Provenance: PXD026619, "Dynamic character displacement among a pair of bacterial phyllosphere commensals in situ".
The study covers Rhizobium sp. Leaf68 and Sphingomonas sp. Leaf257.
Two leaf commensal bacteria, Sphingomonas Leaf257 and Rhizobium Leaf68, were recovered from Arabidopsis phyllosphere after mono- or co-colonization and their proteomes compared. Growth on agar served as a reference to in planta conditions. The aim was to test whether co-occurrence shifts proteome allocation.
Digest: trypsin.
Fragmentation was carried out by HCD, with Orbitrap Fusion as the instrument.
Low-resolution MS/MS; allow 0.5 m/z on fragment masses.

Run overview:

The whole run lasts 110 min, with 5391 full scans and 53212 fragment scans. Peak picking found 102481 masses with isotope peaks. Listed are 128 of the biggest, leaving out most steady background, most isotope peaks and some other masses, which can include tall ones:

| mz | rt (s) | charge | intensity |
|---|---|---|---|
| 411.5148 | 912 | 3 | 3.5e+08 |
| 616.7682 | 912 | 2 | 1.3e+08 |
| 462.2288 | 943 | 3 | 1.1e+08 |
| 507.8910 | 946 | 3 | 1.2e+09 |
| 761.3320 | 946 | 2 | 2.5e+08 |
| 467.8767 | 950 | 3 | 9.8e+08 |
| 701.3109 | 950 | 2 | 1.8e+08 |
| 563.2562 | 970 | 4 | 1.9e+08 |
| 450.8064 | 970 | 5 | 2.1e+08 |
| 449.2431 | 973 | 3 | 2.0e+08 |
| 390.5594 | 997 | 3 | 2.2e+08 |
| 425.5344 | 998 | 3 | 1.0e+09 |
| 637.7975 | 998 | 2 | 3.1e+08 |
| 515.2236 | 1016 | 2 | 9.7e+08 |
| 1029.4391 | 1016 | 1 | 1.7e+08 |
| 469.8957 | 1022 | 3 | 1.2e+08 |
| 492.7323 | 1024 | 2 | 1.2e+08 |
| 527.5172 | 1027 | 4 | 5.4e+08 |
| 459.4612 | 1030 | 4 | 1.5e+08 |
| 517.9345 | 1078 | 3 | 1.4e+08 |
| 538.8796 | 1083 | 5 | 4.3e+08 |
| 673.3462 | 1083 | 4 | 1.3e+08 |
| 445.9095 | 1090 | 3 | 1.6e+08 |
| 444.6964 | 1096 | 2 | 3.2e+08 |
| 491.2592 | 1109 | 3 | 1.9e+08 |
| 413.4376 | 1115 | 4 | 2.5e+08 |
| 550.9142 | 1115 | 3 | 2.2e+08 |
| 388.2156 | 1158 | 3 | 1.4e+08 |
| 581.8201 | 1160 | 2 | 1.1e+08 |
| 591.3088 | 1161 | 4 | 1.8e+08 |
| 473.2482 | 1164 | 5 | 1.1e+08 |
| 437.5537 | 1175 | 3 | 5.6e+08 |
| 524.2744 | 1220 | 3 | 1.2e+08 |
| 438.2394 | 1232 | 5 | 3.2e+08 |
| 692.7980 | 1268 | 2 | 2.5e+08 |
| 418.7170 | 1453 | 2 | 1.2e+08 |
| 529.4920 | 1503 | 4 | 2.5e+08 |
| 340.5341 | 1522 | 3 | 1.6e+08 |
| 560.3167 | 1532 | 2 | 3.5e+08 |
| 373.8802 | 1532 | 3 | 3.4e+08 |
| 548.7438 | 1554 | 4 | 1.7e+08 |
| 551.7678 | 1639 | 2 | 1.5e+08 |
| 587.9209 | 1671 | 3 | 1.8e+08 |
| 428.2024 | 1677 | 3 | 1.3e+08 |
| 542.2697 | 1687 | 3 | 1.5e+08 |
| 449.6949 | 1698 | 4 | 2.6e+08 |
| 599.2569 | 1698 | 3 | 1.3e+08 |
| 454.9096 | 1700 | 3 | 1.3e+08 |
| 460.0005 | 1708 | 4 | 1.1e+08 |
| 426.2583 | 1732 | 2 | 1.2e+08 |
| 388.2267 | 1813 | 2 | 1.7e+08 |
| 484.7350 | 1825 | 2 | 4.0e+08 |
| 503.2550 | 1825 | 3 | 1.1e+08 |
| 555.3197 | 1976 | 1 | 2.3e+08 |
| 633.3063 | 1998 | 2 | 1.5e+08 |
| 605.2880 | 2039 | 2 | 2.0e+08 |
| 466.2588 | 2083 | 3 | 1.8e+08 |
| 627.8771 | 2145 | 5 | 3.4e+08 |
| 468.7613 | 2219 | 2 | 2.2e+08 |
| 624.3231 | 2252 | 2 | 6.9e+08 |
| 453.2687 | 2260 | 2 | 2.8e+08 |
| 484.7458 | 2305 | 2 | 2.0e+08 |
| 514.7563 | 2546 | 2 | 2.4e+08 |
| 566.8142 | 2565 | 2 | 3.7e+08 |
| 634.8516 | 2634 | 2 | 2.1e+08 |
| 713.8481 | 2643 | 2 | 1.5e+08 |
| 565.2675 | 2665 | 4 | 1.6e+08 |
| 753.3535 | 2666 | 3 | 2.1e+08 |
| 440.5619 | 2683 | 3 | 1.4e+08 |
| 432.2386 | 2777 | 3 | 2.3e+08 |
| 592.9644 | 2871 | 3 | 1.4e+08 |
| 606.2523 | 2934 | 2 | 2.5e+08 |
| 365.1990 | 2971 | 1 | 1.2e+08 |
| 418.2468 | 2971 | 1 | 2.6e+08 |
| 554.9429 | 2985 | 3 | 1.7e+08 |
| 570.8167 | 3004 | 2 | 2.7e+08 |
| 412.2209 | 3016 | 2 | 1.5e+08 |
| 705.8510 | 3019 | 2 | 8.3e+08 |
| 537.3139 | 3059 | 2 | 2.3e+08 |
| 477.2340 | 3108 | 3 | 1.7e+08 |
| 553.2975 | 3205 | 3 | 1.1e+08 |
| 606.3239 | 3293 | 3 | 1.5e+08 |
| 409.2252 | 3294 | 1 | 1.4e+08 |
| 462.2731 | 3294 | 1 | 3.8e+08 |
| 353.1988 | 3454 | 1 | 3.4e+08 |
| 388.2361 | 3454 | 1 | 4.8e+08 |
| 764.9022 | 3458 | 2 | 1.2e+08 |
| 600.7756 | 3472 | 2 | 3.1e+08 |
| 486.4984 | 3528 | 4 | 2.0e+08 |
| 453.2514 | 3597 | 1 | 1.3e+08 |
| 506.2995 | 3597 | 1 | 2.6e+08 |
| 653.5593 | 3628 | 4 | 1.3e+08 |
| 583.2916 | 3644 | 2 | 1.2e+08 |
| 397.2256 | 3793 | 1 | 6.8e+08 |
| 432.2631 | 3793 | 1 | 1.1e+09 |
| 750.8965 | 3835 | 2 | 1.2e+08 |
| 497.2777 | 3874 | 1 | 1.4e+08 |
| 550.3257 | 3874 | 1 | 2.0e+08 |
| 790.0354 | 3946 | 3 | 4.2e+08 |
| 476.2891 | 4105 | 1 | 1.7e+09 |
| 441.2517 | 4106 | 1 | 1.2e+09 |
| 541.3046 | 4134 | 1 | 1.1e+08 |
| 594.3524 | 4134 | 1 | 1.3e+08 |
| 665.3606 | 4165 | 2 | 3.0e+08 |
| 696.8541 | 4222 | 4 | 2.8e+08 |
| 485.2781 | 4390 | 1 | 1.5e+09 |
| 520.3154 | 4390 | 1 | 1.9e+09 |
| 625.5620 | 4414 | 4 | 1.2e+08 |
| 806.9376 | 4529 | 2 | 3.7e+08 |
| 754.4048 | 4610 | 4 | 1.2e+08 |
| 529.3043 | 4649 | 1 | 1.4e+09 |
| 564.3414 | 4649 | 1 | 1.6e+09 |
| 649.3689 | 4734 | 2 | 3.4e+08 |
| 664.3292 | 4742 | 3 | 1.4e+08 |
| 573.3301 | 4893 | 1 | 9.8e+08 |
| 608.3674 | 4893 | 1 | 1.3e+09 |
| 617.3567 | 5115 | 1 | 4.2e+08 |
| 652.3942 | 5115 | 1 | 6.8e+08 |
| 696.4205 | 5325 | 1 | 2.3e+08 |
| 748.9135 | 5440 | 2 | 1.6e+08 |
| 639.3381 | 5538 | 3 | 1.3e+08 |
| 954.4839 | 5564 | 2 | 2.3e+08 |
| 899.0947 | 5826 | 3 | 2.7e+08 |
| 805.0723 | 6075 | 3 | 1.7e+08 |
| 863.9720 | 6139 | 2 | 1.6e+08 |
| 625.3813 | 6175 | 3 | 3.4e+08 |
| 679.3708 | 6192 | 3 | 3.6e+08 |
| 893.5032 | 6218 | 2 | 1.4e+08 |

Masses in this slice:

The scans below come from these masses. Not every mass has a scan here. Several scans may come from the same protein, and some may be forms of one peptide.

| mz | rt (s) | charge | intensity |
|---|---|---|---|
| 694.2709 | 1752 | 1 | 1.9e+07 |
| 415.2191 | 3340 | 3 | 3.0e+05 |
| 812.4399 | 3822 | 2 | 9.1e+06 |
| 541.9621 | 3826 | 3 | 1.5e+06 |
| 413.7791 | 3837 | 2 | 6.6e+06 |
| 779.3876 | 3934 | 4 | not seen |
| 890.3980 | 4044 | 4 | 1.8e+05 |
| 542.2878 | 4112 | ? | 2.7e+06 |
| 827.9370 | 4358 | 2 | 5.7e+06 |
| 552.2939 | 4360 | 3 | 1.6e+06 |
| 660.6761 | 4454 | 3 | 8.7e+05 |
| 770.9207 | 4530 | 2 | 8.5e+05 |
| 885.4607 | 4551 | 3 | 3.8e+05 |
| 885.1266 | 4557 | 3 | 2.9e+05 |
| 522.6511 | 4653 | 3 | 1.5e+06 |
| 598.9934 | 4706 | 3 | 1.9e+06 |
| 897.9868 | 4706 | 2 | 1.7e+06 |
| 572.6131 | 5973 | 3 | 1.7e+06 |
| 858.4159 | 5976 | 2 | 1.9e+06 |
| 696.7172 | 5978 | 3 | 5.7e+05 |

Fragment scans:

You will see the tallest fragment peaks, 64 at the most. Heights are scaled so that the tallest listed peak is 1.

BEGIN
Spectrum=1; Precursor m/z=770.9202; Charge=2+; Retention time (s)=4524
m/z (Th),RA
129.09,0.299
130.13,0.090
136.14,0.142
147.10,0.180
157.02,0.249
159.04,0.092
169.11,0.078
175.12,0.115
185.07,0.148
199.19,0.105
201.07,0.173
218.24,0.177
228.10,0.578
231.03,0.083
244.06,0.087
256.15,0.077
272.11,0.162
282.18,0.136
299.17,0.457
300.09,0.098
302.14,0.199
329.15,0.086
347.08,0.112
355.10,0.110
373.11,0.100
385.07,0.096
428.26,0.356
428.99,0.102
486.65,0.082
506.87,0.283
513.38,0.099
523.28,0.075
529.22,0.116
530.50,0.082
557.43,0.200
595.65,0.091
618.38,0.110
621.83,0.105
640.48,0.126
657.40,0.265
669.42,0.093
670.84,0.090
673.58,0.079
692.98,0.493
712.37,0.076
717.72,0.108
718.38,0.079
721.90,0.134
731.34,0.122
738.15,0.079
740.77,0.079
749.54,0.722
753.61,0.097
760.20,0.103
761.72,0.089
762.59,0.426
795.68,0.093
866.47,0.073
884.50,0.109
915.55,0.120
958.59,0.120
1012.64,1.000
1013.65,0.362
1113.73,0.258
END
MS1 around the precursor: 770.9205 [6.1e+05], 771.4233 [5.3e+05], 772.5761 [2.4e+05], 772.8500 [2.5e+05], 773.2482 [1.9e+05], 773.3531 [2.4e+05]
Interpreted peaks:
- 129.09: a1 or y1-H2O
- 147.10: y1
- 157.02: b1
- 201.07: y2-NH3
- 218.24: y2
- 228.10: b2
- 299.17: b3
- 329.15: y3-H2O
- 347.08: y3
- 428.26: b4
- 506.87: y9++
- 529.22: b5
- 557.43: y10++
- 618.38: y5
- 621.83: y11++
- 657.40: y12++
- 692.98: y13++
- 731.34: y6
- 761.72: prec-H2O++
- 915.55: y8
- 1012.64: y9
- 1013.65: y9 isotope
- 1113.73: y10
Hits:
  [+43.0058]-LAAETPALLRDEAK 0.90

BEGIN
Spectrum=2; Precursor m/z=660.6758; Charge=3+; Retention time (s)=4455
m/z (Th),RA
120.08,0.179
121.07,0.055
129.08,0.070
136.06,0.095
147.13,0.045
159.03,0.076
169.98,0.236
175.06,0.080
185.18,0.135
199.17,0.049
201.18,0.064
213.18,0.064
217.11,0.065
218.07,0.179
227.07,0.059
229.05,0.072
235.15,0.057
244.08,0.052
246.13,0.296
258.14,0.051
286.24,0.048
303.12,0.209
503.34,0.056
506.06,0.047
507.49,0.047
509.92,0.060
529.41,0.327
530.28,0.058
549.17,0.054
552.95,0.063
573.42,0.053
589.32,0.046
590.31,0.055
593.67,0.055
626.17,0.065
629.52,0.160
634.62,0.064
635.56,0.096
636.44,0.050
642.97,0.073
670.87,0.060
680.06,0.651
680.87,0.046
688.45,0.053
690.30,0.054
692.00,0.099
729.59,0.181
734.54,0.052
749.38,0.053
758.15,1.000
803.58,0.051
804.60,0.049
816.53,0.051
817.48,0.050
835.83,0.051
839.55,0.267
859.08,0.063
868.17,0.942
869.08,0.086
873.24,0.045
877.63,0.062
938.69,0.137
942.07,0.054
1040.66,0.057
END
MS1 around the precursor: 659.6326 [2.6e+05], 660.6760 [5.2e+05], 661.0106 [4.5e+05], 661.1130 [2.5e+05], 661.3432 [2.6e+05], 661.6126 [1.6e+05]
Interpreted peaks:
- 120.08: imm. F
- 136.06: imm. Y
- 175.06: y1
- 218.07: a2
- 229.05: b2-NH3
- 246.13: b2
- 303.12: b3
- 529.41: y9++
- 629.52: y11++
- 680.06: y12++
- 729.59: y13++
- 758.15: y14++
- 839.55: y15++
- 868.17: y16++
Hits:
  NMGYGVTAEPVAFVVNRR 0.99

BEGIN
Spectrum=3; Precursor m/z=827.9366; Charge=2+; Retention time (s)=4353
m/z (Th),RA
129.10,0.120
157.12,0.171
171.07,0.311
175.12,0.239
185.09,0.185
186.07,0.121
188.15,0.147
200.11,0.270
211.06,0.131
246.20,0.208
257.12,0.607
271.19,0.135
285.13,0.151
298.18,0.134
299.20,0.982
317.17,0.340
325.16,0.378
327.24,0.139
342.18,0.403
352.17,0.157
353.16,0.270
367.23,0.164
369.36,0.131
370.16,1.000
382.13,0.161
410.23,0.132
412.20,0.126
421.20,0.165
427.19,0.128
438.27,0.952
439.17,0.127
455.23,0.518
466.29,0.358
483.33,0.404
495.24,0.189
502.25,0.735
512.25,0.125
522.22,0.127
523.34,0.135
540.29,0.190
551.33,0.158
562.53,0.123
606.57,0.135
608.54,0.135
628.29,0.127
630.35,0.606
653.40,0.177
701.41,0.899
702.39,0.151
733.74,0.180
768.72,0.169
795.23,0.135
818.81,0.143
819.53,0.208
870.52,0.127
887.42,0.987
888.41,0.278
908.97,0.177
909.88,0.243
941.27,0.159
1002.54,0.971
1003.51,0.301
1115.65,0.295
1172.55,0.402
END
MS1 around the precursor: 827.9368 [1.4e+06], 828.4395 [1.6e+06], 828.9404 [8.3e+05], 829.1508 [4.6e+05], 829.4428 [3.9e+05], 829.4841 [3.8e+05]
Interpreted peaks:
- 157.12: y1-H2O
- 171.07: b2
- 175.12: y1
- 246.20: y2
- 271.19: a3
- 299.20: b3
- 317.17: y3
- 342.18: a4
- 352.17: b4-H2O
- 353.16: b4-NH3
- 370.16: b4
- 427.19: y4-H2O
- 466.29: b5-NH3
- 483.33: b5
- 502.25: y5
- 512.25: a6
- 522.22: b6-H2O
- 523.34: b6-NH3
- 540.29: b6
- 630.35: y6
- 653.40: b7
- 701.41: y7
- 702.39: y7 isotope
- 818.81: prec-H2O++
- 887.42: y8
- 888.41: y8 isotope
- 1002.54: y9
- 1003.51: y9 isotope
- 1115.65: y10
- 1172.55: y11
Hits:
  LGQALGLDWAQGQAAR 0.99

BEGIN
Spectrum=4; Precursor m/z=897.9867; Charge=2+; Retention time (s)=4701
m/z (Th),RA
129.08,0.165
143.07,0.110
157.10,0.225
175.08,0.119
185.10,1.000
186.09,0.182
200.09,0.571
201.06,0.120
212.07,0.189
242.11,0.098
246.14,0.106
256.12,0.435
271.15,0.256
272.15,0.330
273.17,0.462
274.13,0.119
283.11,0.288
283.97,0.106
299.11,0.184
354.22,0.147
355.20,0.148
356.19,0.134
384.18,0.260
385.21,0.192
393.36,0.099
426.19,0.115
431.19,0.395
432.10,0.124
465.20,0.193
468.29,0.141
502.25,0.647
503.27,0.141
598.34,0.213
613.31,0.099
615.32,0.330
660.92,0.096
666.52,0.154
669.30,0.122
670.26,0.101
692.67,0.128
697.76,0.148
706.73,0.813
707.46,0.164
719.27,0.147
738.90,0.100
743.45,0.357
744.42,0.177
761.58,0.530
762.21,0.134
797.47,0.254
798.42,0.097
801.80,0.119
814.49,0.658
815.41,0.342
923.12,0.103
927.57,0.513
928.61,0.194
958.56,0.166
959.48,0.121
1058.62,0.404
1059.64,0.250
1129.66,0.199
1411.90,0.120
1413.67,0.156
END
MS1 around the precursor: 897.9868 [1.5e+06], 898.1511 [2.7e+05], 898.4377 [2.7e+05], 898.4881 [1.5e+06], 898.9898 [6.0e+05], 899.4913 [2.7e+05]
Interpreted peaks:
- 157.10: a2 or y1-H2O
- 175.08: y1
- 185.10: b2
- 246.14: y2
- 256.12: b3
- 384.18: b4
- 431.19: y4
- 432.10: y4 isotope
- 502.25: y5
- 503.27: y5 isotope
- 598.34: y6-NH3
- 615.32: y6
- 706.73: y14++
- 719.27: b8-H2O
- 743.45: y7
- 744.42: y7 isotope
- 814.49: y8
- 815.41: y8 isotope
- 927.57: y9
- 928.61: y9 isotope
- 1058.62: y10
- 1059.64: y10 isotope
- 1129.66: y11
Hits:
  LAAQPNAAMLAQIAGQAR 0.99

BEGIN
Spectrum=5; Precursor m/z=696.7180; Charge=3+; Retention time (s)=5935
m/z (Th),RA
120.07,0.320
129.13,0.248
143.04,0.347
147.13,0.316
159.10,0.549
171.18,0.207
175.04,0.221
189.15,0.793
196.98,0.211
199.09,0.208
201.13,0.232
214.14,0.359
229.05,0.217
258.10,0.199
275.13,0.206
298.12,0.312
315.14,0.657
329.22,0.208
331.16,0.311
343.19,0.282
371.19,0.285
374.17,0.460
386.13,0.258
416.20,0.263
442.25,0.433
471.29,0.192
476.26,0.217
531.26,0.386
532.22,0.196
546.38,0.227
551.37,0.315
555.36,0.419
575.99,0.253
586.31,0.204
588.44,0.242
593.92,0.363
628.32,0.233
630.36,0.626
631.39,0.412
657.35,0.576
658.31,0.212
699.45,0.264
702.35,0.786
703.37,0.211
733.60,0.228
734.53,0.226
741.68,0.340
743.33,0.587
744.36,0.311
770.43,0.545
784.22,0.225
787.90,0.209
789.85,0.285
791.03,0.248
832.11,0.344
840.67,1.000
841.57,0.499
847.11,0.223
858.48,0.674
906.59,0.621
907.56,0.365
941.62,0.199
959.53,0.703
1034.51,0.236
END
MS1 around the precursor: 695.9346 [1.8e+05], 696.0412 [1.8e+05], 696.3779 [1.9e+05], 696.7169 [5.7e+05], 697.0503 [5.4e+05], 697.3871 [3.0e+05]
Interpreted peaks: -
Hits: no confident match

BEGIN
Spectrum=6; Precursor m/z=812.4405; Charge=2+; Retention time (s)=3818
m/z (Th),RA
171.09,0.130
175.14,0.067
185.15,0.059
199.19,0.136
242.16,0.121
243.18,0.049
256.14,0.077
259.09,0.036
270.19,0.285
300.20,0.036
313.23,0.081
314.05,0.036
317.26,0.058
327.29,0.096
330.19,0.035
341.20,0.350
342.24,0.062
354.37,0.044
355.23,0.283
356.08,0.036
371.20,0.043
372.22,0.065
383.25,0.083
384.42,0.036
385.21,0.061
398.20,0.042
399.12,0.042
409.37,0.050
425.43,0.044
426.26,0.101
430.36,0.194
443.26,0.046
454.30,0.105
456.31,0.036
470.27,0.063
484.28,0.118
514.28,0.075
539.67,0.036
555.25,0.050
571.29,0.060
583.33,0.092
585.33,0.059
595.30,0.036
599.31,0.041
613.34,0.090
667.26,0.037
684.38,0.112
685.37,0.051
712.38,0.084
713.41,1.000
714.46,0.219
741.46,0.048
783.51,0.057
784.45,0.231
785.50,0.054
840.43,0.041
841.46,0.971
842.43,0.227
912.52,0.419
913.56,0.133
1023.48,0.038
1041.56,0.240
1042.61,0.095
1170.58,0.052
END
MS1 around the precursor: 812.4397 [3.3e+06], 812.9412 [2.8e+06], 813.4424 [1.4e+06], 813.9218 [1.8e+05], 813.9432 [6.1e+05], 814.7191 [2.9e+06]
Interpreted peaks:
- 171.09: a2
- 175.14: y1
- 199.19: b2
- 242.16: a3
- 270.19: b3
- 300.20: y3-NH3
- 313.23: a4
- 317.26: y3
- 341.20: b4
- 426.26: a5
- 430.36: y4
- 454.30: b5
- 583.33: b6
- 599.31: y6-NH3
- 684.38: a7
- 712.38: b7
- 713.41: y7
- 714.46: y7 isotope
- 783.51: b8
- 784.45: y8
- 785.50: y8 isotope
- 840.43: b9
- 841.46: y9
- 842.43: y9 isotope
- 912.52: y10
- 913.56: y10 isotope
- 1023.48: y11-H2O
- 1041.56: y11
- 1042.61: y11 isotope
- 1170.58: y12
Hits:
  VVAALEEAGAPADLAAR 0.99

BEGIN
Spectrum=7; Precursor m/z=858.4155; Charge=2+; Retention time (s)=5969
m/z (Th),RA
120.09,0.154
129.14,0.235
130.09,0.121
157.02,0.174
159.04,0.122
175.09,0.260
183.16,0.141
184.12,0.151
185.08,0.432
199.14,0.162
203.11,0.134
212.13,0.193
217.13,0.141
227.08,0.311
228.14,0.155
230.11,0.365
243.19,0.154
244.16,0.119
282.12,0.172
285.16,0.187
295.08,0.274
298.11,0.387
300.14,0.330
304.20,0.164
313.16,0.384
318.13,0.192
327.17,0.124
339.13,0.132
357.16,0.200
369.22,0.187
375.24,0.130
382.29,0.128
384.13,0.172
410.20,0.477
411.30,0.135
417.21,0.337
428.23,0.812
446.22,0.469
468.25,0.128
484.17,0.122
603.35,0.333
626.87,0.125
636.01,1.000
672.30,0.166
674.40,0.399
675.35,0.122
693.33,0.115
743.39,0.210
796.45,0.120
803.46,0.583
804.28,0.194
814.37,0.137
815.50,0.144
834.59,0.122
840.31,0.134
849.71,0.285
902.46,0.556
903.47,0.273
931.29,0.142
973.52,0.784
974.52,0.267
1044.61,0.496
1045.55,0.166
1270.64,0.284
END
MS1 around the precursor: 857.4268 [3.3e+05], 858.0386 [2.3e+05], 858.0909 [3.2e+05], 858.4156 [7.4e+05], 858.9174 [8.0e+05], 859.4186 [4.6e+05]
Interpreted peaks:
- 129.14: b2
- 159.04: imm. W
- 175.09: y1
- 212.13: b3-H2O
- 230.11: b3
- 304.20: y2
- 313.16: b4-H2O
- 417.21: y3
- 428.23: b5-H2O
- 446.22: b5
- 603.35: y4
- 636.01: y11++
- 672.30: b7
- 674.40: y5
- 675.35: y5 isotope
- 693.33: y12++
- 743.39: b8
- 796.45: b9-H2O
- 803.46: y6
- 804.28: y6 isotope
- 814.37: b9
- 849.71: prec-H2O++
- 902.46: y7
- 903.47: y7 isotope
- 973.52: y8
- 974.52: y8 isotope
- 1044.61: y9
- 1045.55: y9 isotope
- 1270.64: y11
Hits:
  AGTTDPEAAVEAWLER 0.99

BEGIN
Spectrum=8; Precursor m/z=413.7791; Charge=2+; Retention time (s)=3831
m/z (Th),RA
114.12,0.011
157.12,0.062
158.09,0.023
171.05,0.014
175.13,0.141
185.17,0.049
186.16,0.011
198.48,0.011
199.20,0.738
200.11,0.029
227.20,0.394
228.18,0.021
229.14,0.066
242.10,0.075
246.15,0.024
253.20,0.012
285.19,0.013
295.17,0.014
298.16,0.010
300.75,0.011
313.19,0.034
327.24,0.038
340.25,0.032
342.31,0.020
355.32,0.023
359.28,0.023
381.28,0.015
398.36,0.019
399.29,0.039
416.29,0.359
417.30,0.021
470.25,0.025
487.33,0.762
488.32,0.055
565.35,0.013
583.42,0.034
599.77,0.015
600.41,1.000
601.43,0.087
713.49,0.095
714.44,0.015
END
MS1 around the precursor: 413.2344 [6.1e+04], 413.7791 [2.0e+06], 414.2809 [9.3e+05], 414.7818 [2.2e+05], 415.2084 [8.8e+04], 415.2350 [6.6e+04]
Interpreted peaks:
- 157.12: y1-H2O
- 175.13: y1
- 199.20: a2
- 227.20: b2
- 229.14: y2-NH3
- 246.15: y2
- 340.25: b3
- 342.31: y3-NH3
- 359.28: y3
- 399.29: y4-NH3
- 416.29: y4
- 417.30: y4 isotope
- 470.25: y5-NH3
- 487.33: y5
- 488.32: y5 isotope
- 583.42: y6-NH3
- 600.41: y6
- 601.43: y6 isotope
- 713.49: y7
- 714.44: y7 isotope
Hits:
  LLIAGLAR 0.99

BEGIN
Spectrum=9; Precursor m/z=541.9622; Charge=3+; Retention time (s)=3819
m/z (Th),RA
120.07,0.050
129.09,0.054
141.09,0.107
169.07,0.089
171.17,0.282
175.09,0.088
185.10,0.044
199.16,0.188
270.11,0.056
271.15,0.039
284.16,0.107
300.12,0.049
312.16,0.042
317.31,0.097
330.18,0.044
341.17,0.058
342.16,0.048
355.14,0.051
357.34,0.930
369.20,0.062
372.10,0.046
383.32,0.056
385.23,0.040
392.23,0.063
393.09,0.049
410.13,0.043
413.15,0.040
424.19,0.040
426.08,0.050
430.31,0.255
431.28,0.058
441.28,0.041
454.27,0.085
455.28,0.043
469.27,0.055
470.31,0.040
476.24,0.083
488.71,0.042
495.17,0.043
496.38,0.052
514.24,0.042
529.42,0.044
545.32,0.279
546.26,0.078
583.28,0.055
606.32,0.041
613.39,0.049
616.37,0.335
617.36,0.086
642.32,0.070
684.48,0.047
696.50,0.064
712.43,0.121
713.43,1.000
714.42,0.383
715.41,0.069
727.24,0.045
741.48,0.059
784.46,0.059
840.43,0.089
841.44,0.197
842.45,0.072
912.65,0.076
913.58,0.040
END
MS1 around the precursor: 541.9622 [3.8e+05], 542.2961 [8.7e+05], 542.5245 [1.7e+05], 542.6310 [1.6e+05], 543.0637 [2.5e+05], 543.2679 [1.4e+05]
Same neutral mass as scan 6, at another charge and at about the same time. Shared peaks include scan 6's b9, y1, y3, y4, y7, y8, y9 and y10.
Interpreted peaks:
- 171.17: a2
- 175.09: y1
- 199.16: b2
- 270.11: b3
- 317.31: y3
- 341.17: b4
- 357.34: y7++
- 430.31: y4
- 431.28: y4 isotope
- 454.27: b5
- 545.32: y5
- 546.26: y5 isotope
- 583.28: b6
- 616.37: y6
- 617.36: y6 isotope
- 642.32: y13++
- 712.43: b7
- 713.43: y7
- 714.42: y7 isotope
- 784.46: y8
- 840.43: b9
- 841.44: y9
- 842.45: y9 isotope
- 912.65: y10
- 913.58: y10 isotope
Hits:
  VVAALEEAGAPADLAAR 0.99

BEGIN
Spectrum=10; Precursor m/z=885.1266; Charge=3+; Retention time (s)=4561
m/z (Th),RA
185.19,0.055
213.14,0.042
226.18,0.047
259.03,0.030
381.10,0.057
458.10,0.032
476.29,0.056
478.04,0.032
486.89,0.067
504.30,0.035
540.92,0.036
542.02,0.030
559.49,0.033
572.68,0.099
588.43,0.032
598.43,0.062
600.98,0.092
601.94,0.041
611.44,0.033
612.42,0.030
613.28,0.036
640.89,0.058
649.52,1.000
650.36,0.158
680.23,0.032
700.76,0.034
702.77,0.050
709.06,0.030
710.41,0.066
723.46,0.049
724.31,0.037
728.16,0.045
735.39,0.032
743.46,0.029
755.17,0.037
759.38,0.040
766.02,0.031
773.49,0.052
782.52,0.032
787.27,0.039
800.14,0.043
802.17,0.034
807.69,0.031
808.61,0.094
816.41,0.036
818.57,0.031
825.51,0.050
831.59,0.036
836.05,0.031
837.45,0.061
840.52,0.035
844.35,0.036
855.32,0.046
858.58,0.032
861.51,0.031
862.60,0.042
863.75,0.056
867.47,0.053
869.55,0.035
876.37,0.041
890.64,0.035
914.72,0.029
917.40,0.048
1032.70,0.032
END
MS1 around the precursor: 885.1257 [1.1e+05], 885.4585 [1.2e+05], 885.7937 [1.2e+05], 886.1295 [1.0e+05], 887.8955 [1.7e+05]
Interpreted peaks:
- 185.19: a2
- 213.14: b2
- 476.29: y4
- 600.98: y12++
- 649.52: y13++
- 735.39: y15++
- 773.49: y7
Hits:
  IVPQGGNTGM[+15.9949]VGGATPPADGSALLLSTR 0.90

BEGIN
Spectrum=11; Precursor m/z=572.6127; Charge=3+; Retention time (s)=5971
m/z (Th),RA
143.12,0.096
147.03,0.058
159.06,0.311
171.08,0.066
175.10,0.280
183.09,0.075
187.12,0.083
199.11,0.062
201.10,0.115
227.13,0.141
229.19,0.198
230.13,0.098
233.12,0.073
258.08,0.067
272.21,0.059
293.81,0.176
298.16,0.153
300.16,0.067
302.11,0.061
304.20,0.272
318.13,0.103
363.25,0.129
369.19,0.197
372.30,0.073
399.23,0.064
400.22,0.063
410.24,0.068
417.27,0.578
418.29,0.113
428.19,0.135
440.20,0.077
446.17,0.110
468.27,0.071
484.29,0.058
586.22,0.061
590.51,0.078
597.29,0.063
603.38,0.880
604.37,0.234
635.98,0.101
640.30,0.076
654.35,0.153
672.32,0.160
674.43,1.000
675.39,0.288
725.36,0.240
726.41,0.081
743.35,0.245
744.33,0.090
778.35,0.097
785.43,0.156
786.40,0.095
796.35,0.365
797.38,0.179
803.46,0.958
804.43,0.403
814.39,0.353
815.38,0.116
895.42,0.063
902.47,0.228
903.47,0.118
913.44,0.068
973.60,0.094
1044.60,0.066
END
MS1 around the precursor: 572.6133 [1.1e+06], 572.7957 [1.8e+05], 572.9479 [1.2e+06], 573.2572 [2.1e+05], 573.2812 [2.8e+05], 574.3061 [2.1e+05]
The same neutral mass as scan 7, at another charge and at about the same time. Shared peaks include scan 7's y3, y4, y5, y6, y7, y8, y9 and y11++.
Interpreted peaks:
- 159.06: imm. W
- 175.10: y1
- 302.11: y4++
- 304.20: y2
- 363.25: b8-H2O++
- 372.30: b8++
- 417.27: y3
- 418.29: y3 isotope
- 428.19: b5-H2O
- 446.17: b5
- 603.38: y4
- 604.37: y4 isotope
- 635.98: y11++
- 654.35: b7-H2O
- 672.32: b7
- 674.43: y5
- 675.39: y5 isotope
- 725.36: b8-H2O
- 726.41: b8-H2O isotope
- 743.35: b8
- 744.33: b8 isotope
- 785.43: y6-H2O or y14-H2O++
- 796.35: b9-H2O
- 797.38: b9-H2O isotope
- 803.46: y6
- 804.43: y6 isotope
- 814.39: b9
- 815.38: b9 isotope
- 895.42: b10-H2O
- 902.47: y7
- 903.47: y7 isotope
- 913.44: b10
- 973.60: y8
- 1044.60: y9
Hits:
  AGTTDPEAAVEAWLER 0.99

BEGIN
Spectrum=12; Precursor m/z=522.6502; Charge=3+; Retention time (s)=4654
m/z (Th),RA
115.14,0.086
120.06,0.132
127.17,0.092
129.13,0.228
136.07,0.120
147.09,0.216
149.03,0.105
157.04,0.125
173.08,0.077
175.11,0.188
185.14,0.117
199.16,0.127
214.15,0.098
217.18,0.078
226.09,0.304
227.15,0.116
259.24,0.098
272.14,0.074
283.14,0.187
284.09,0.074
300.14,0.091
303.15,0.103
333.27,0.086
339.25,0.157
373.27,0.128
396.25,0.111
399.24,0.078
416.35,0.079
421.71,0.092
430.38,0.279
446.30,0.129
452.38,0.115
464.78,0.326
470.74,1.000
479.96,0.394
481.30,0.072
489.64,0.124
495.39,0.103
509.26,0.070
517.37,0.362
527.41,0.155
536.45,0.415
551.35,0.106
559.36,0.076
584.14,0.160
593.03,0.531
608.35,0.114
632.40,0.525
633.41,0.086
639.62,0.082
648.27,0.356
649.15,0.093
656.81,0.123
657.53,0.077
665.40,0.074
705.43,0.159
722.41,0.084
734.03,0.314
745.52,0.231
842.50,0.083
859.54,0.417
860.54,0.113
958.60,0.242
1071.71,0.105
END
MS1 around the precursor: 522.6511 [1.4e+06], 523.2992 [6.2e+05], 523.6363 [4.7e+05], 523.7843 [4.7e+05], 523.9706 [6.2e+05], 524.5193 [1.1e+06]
Interpreted peaks:
- 129.13: a2
- 157.04: b2 or y1-H2O
- 175.11: y1
- 226.09: a3
- 259.24: y4++
- 303.15: y2
- 373.27: y6++
- 399.24: y3-NH3
- 416.35: y3
- 430.38: y7++
- 470.74: y12+++
- 479.96: y8++
- 495.39: b5
- 517.37: y4
- 527.41: y9-H2O++
- 536.45: y9++
- 593.03: y10++
- 608.35: b6
- 632.40: y5
- 633.41: y5 isotope
- 656.81: y11++
- 705.43: y12++
- 734.03: y13++
- 745.52: y6
- 842.50: y7-NH3
- 859.54: y7
- 860.54: y7 isotope
- 958.60: y8
- 1071.71: y9
Hits:
  VGPQLLVNLDTIKR 0.99

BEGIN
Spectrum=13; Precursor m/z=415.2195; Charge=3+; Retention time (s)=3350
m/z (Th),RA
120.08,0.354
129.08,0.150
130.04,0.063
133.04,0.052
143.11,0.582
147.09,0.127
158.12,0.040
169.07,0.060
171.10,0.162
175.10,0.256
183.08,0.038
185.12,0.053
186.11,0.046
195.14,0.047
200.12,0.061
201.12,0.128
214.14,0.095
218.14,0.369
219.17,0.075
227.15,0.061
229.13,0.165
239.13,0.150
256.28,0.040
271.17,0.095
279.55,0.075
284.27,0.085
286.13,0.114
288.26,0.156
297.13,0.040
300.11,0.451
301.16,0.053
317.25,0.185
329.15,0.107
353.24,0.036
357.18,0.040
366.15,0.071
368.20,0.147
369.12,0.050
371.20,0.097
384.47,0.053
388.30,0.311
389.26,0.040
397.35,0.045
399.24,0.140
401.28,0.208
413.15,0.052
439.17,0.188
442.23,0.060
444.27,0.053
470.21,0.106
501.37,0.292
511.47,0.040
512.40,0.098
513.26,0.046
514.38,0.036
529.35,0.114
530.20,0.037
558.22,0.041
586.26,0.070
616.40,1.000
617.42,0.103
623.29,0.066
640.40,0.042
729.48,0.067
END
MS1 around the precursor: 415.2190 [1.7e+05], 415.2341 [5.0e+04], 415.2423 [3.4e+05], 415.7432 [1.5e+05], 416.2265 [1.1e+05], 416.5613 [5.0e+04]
Interpreted peaks:
- 120.08: imm. F
- 158.12: y1-NH3
- 175.10: y1
- 201.12: y3++
- 239.13: b2
- 271.17: y2-NH3
- 288.26: y2
- 368.20: b3
- 369.12: b3 isotope
- 401.28: y3
- 439.17: b4
- 470.21: b8-NH3++ or b8-H2O++
- 529.35: y4
- 530.20: y4 isotope
- 586.26: b5
- 640.40: y5-H2O
Hits:
  THEAFEQLLR 0.99

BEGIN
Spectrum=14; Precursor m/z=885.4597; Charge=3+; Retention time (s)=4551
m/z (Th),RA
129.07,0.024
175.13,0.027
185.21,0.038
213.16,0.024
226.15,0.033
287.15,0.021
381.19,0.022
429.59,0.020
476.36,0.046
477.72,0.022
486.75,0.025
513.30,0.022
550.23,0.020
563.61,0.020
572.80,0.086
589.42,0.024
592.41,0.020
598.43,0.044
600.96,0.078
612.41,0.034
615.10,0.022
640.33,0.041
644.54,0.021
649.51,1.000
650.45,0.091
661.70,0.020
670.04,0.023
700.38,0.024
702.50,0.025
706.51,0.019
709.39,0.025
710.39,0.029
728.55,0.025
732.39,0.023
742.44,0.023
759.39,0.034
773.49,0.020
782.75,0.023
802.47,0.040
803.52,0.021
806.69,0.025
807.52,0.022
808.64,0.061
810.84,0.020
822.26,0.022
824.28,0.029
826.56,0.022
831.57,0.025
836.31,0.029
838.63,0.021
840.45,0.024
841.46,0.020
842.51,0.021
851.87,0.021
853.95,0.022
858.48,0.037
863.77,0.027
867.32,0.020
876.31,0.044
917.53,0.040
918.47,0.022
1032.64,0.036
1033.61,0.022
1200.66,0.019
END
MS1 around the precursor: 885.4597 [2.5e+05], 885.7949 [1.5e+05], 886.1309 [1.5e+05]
Interpreted peaks:
- 175.13: y1
- 185.21: a2
- 213.16: b2
- 476.36: y4
- 589.42: y5
- 649.51: y13++
- 702.50: y6
- 773.49: y7
- 802.47: b18-H2O++
- 917.53: y9
- 918.47: y9 isotope
- 1032.64: y10
- 1033.61: y10 isotope
- 1200.66: y12
Hits:
  IVPQGGNTGM[+15.9949]VGGATPPADGSALLLSTR isolated at M+1 0.85

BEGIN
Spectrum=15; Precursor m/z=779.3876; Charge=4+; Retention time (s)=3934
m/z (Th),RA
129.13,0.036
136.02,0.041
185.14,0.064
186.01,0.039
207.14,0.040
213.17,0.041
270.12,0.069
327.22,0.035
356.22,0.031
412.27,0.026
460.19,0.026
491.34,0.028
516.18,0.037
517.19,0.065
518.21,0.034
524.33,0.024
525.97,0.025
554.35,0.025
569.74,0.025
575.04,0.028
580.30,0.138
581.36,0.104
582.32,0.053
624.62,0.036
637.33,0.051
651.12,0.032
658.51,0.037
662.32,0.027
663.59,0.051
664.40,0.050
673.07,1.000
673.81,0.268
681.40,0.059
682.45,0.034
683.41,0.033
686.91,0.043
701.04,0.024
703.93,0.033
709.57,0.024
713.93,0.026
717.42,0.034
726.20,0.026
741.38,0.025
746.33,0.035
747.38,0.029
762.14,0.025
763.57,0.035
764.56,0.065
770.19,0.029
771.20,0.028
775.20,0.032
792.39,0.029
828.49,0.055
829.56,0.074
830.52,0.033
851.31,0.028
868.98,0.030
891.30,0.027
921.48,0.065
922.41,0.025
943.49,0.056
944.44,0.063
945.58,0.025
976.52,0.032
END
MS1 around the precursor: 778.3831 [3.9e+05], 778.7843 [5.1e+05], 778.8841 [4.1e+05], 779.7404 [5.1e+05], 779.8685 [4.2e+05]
Interpreted peaks: -
Hits: none found

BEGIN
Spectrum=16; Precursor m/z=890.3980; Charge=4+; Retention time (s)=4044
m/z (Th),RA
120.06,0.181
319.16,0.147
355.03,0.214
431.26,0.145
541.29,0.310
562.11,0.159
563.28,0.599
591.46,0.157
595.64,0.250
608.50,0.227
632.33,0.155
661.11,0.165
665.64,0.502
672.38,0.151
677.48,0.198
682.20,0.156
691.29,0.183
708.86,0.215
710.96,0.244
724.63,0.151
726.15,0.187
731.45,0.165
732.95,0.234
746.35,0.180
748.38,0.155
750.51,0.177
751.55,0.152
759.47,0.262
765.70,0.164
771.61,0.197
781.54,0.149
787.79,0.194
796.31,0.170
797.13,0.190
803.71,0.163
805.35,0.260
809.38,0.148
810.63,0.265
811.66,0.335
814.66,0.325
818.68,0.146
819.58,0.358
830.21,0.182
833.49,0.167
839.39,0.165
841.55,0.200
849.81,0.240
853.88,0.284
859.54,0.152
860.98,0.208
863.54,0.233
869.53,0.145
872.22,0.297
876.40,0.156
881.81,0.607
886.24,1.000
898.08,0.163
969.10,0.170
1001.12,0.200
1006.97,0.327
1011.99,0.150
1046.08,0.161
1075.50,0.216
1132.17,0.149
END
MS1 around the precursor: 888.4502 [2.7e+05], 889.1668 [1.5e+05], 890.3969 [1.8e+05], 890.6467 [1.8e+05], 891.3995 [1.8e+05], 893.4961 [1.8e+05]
Interpreted peaks: -
Hits: no reliable match

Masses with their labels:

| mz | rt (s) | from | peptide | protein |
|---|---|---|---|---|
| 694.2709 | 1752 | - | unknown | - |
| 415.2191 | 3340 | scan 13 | THEAFEQLLR | ABC transporter substrate-binding protein (A0ABU5LNV2) |
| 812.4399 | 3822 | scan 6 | VVAALEEAGAPADLAAR | NAD-glutamate dehydrogenase (A0ABU5LNH3) |
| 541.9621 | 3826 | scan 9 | VVAALEEAGAPADLAAR | NAD-glutamate dehydrogenase (A0ABU5LNH3) |
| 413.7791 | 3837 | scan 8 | LLIAGLAR | NAD-glutamate dehydrogenase (A0ABU5LNH3) |
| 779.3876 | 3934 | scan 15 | unknown | - |
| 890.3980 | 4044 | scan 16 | unknown | - |
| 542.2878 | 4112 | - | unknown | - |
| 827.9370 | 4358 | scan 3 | LGQALGLDWAQGQAAR | NAD-glutamate dehydrogenase (A0ABU5LNH3) |
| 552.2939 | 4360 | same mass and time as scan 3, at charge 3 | LGQALGLDWAQGQAAR | NAD-glutamate dehydrogenase (A0ABU5LNH3) |
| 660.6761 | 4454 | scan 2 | NMGYGVTAEPVAFVVNRR | ABC transporter substrate-binding protein (A0ABU5LNV2) |
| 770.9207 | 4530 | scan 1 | [+43.0058]-LAAETPALLRDEAK | NAD-glutamate dehydrogenase (A0ABU5LNH3) |
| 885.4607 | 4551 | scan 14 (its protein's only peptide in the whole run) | IVPQGGNTGM[+15.9949]VGGATPPADGSALLLSTR isolated at M+1 | FAD/FMN-containing dehydrogenase (A0A7W6JNE8) (rests on one peptide) |
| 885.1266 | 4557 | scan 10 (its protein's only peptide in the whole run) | IVPQGGNTGM[+15.9949]VGGATPPADGSALLLSTR | FAD/FMN-containing dehydrogenase (A0A7W6JNE8) (rests on one peptide) |
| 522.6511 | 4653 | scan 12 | VGPQLLVNLDTIKR | ABC transporter substrate-binding protein (A0ABU5LNV2) |
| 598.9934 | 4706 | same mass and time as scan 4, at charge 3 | LAAQPNAAMLAQIAGQAR | NAD-glutamate dehydrogenase (A0ABU5LNH3) |
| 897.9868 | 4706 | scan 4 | LAAQPNAAMLAQIAGQAR | NAD-glutamate dehydrogenase (A0ABU5LNH3) |
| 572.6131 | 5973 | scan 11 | AGTTDPEAAVEAWLER | NAD-glutamate dehydrogenase (A0ABU5LNH3) |
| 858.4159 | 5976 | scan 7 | AGTTDPEAAVEAWLER | NAD-glutamate dehydrogenase (A0ABU5LNH3) |
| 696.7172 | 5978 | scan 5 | unknown | - |

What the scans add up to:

- Scans 1, 3, 4, 6, 7, 8, 9 and 11: 6 peptides of NAD-glutamate dehydrogenase (N4G62_04410, A0ABU5LNH3, Sphingomonas sanguinis). These scans cover residues 1361-1374, 1380-1396, 1430-1445, 1455-1462, 1475-1490 and 1507-1524 of its 1529 residues.
- Scans 2, 12 and 13: 3 peptides of ABC transporter substrate-binding protein (N4G62_05055, A0ABU5LNV2, Sphingomonas sanguinis). These scans cover residues 135-152, 162-171 and 328-341 of its 358 residues.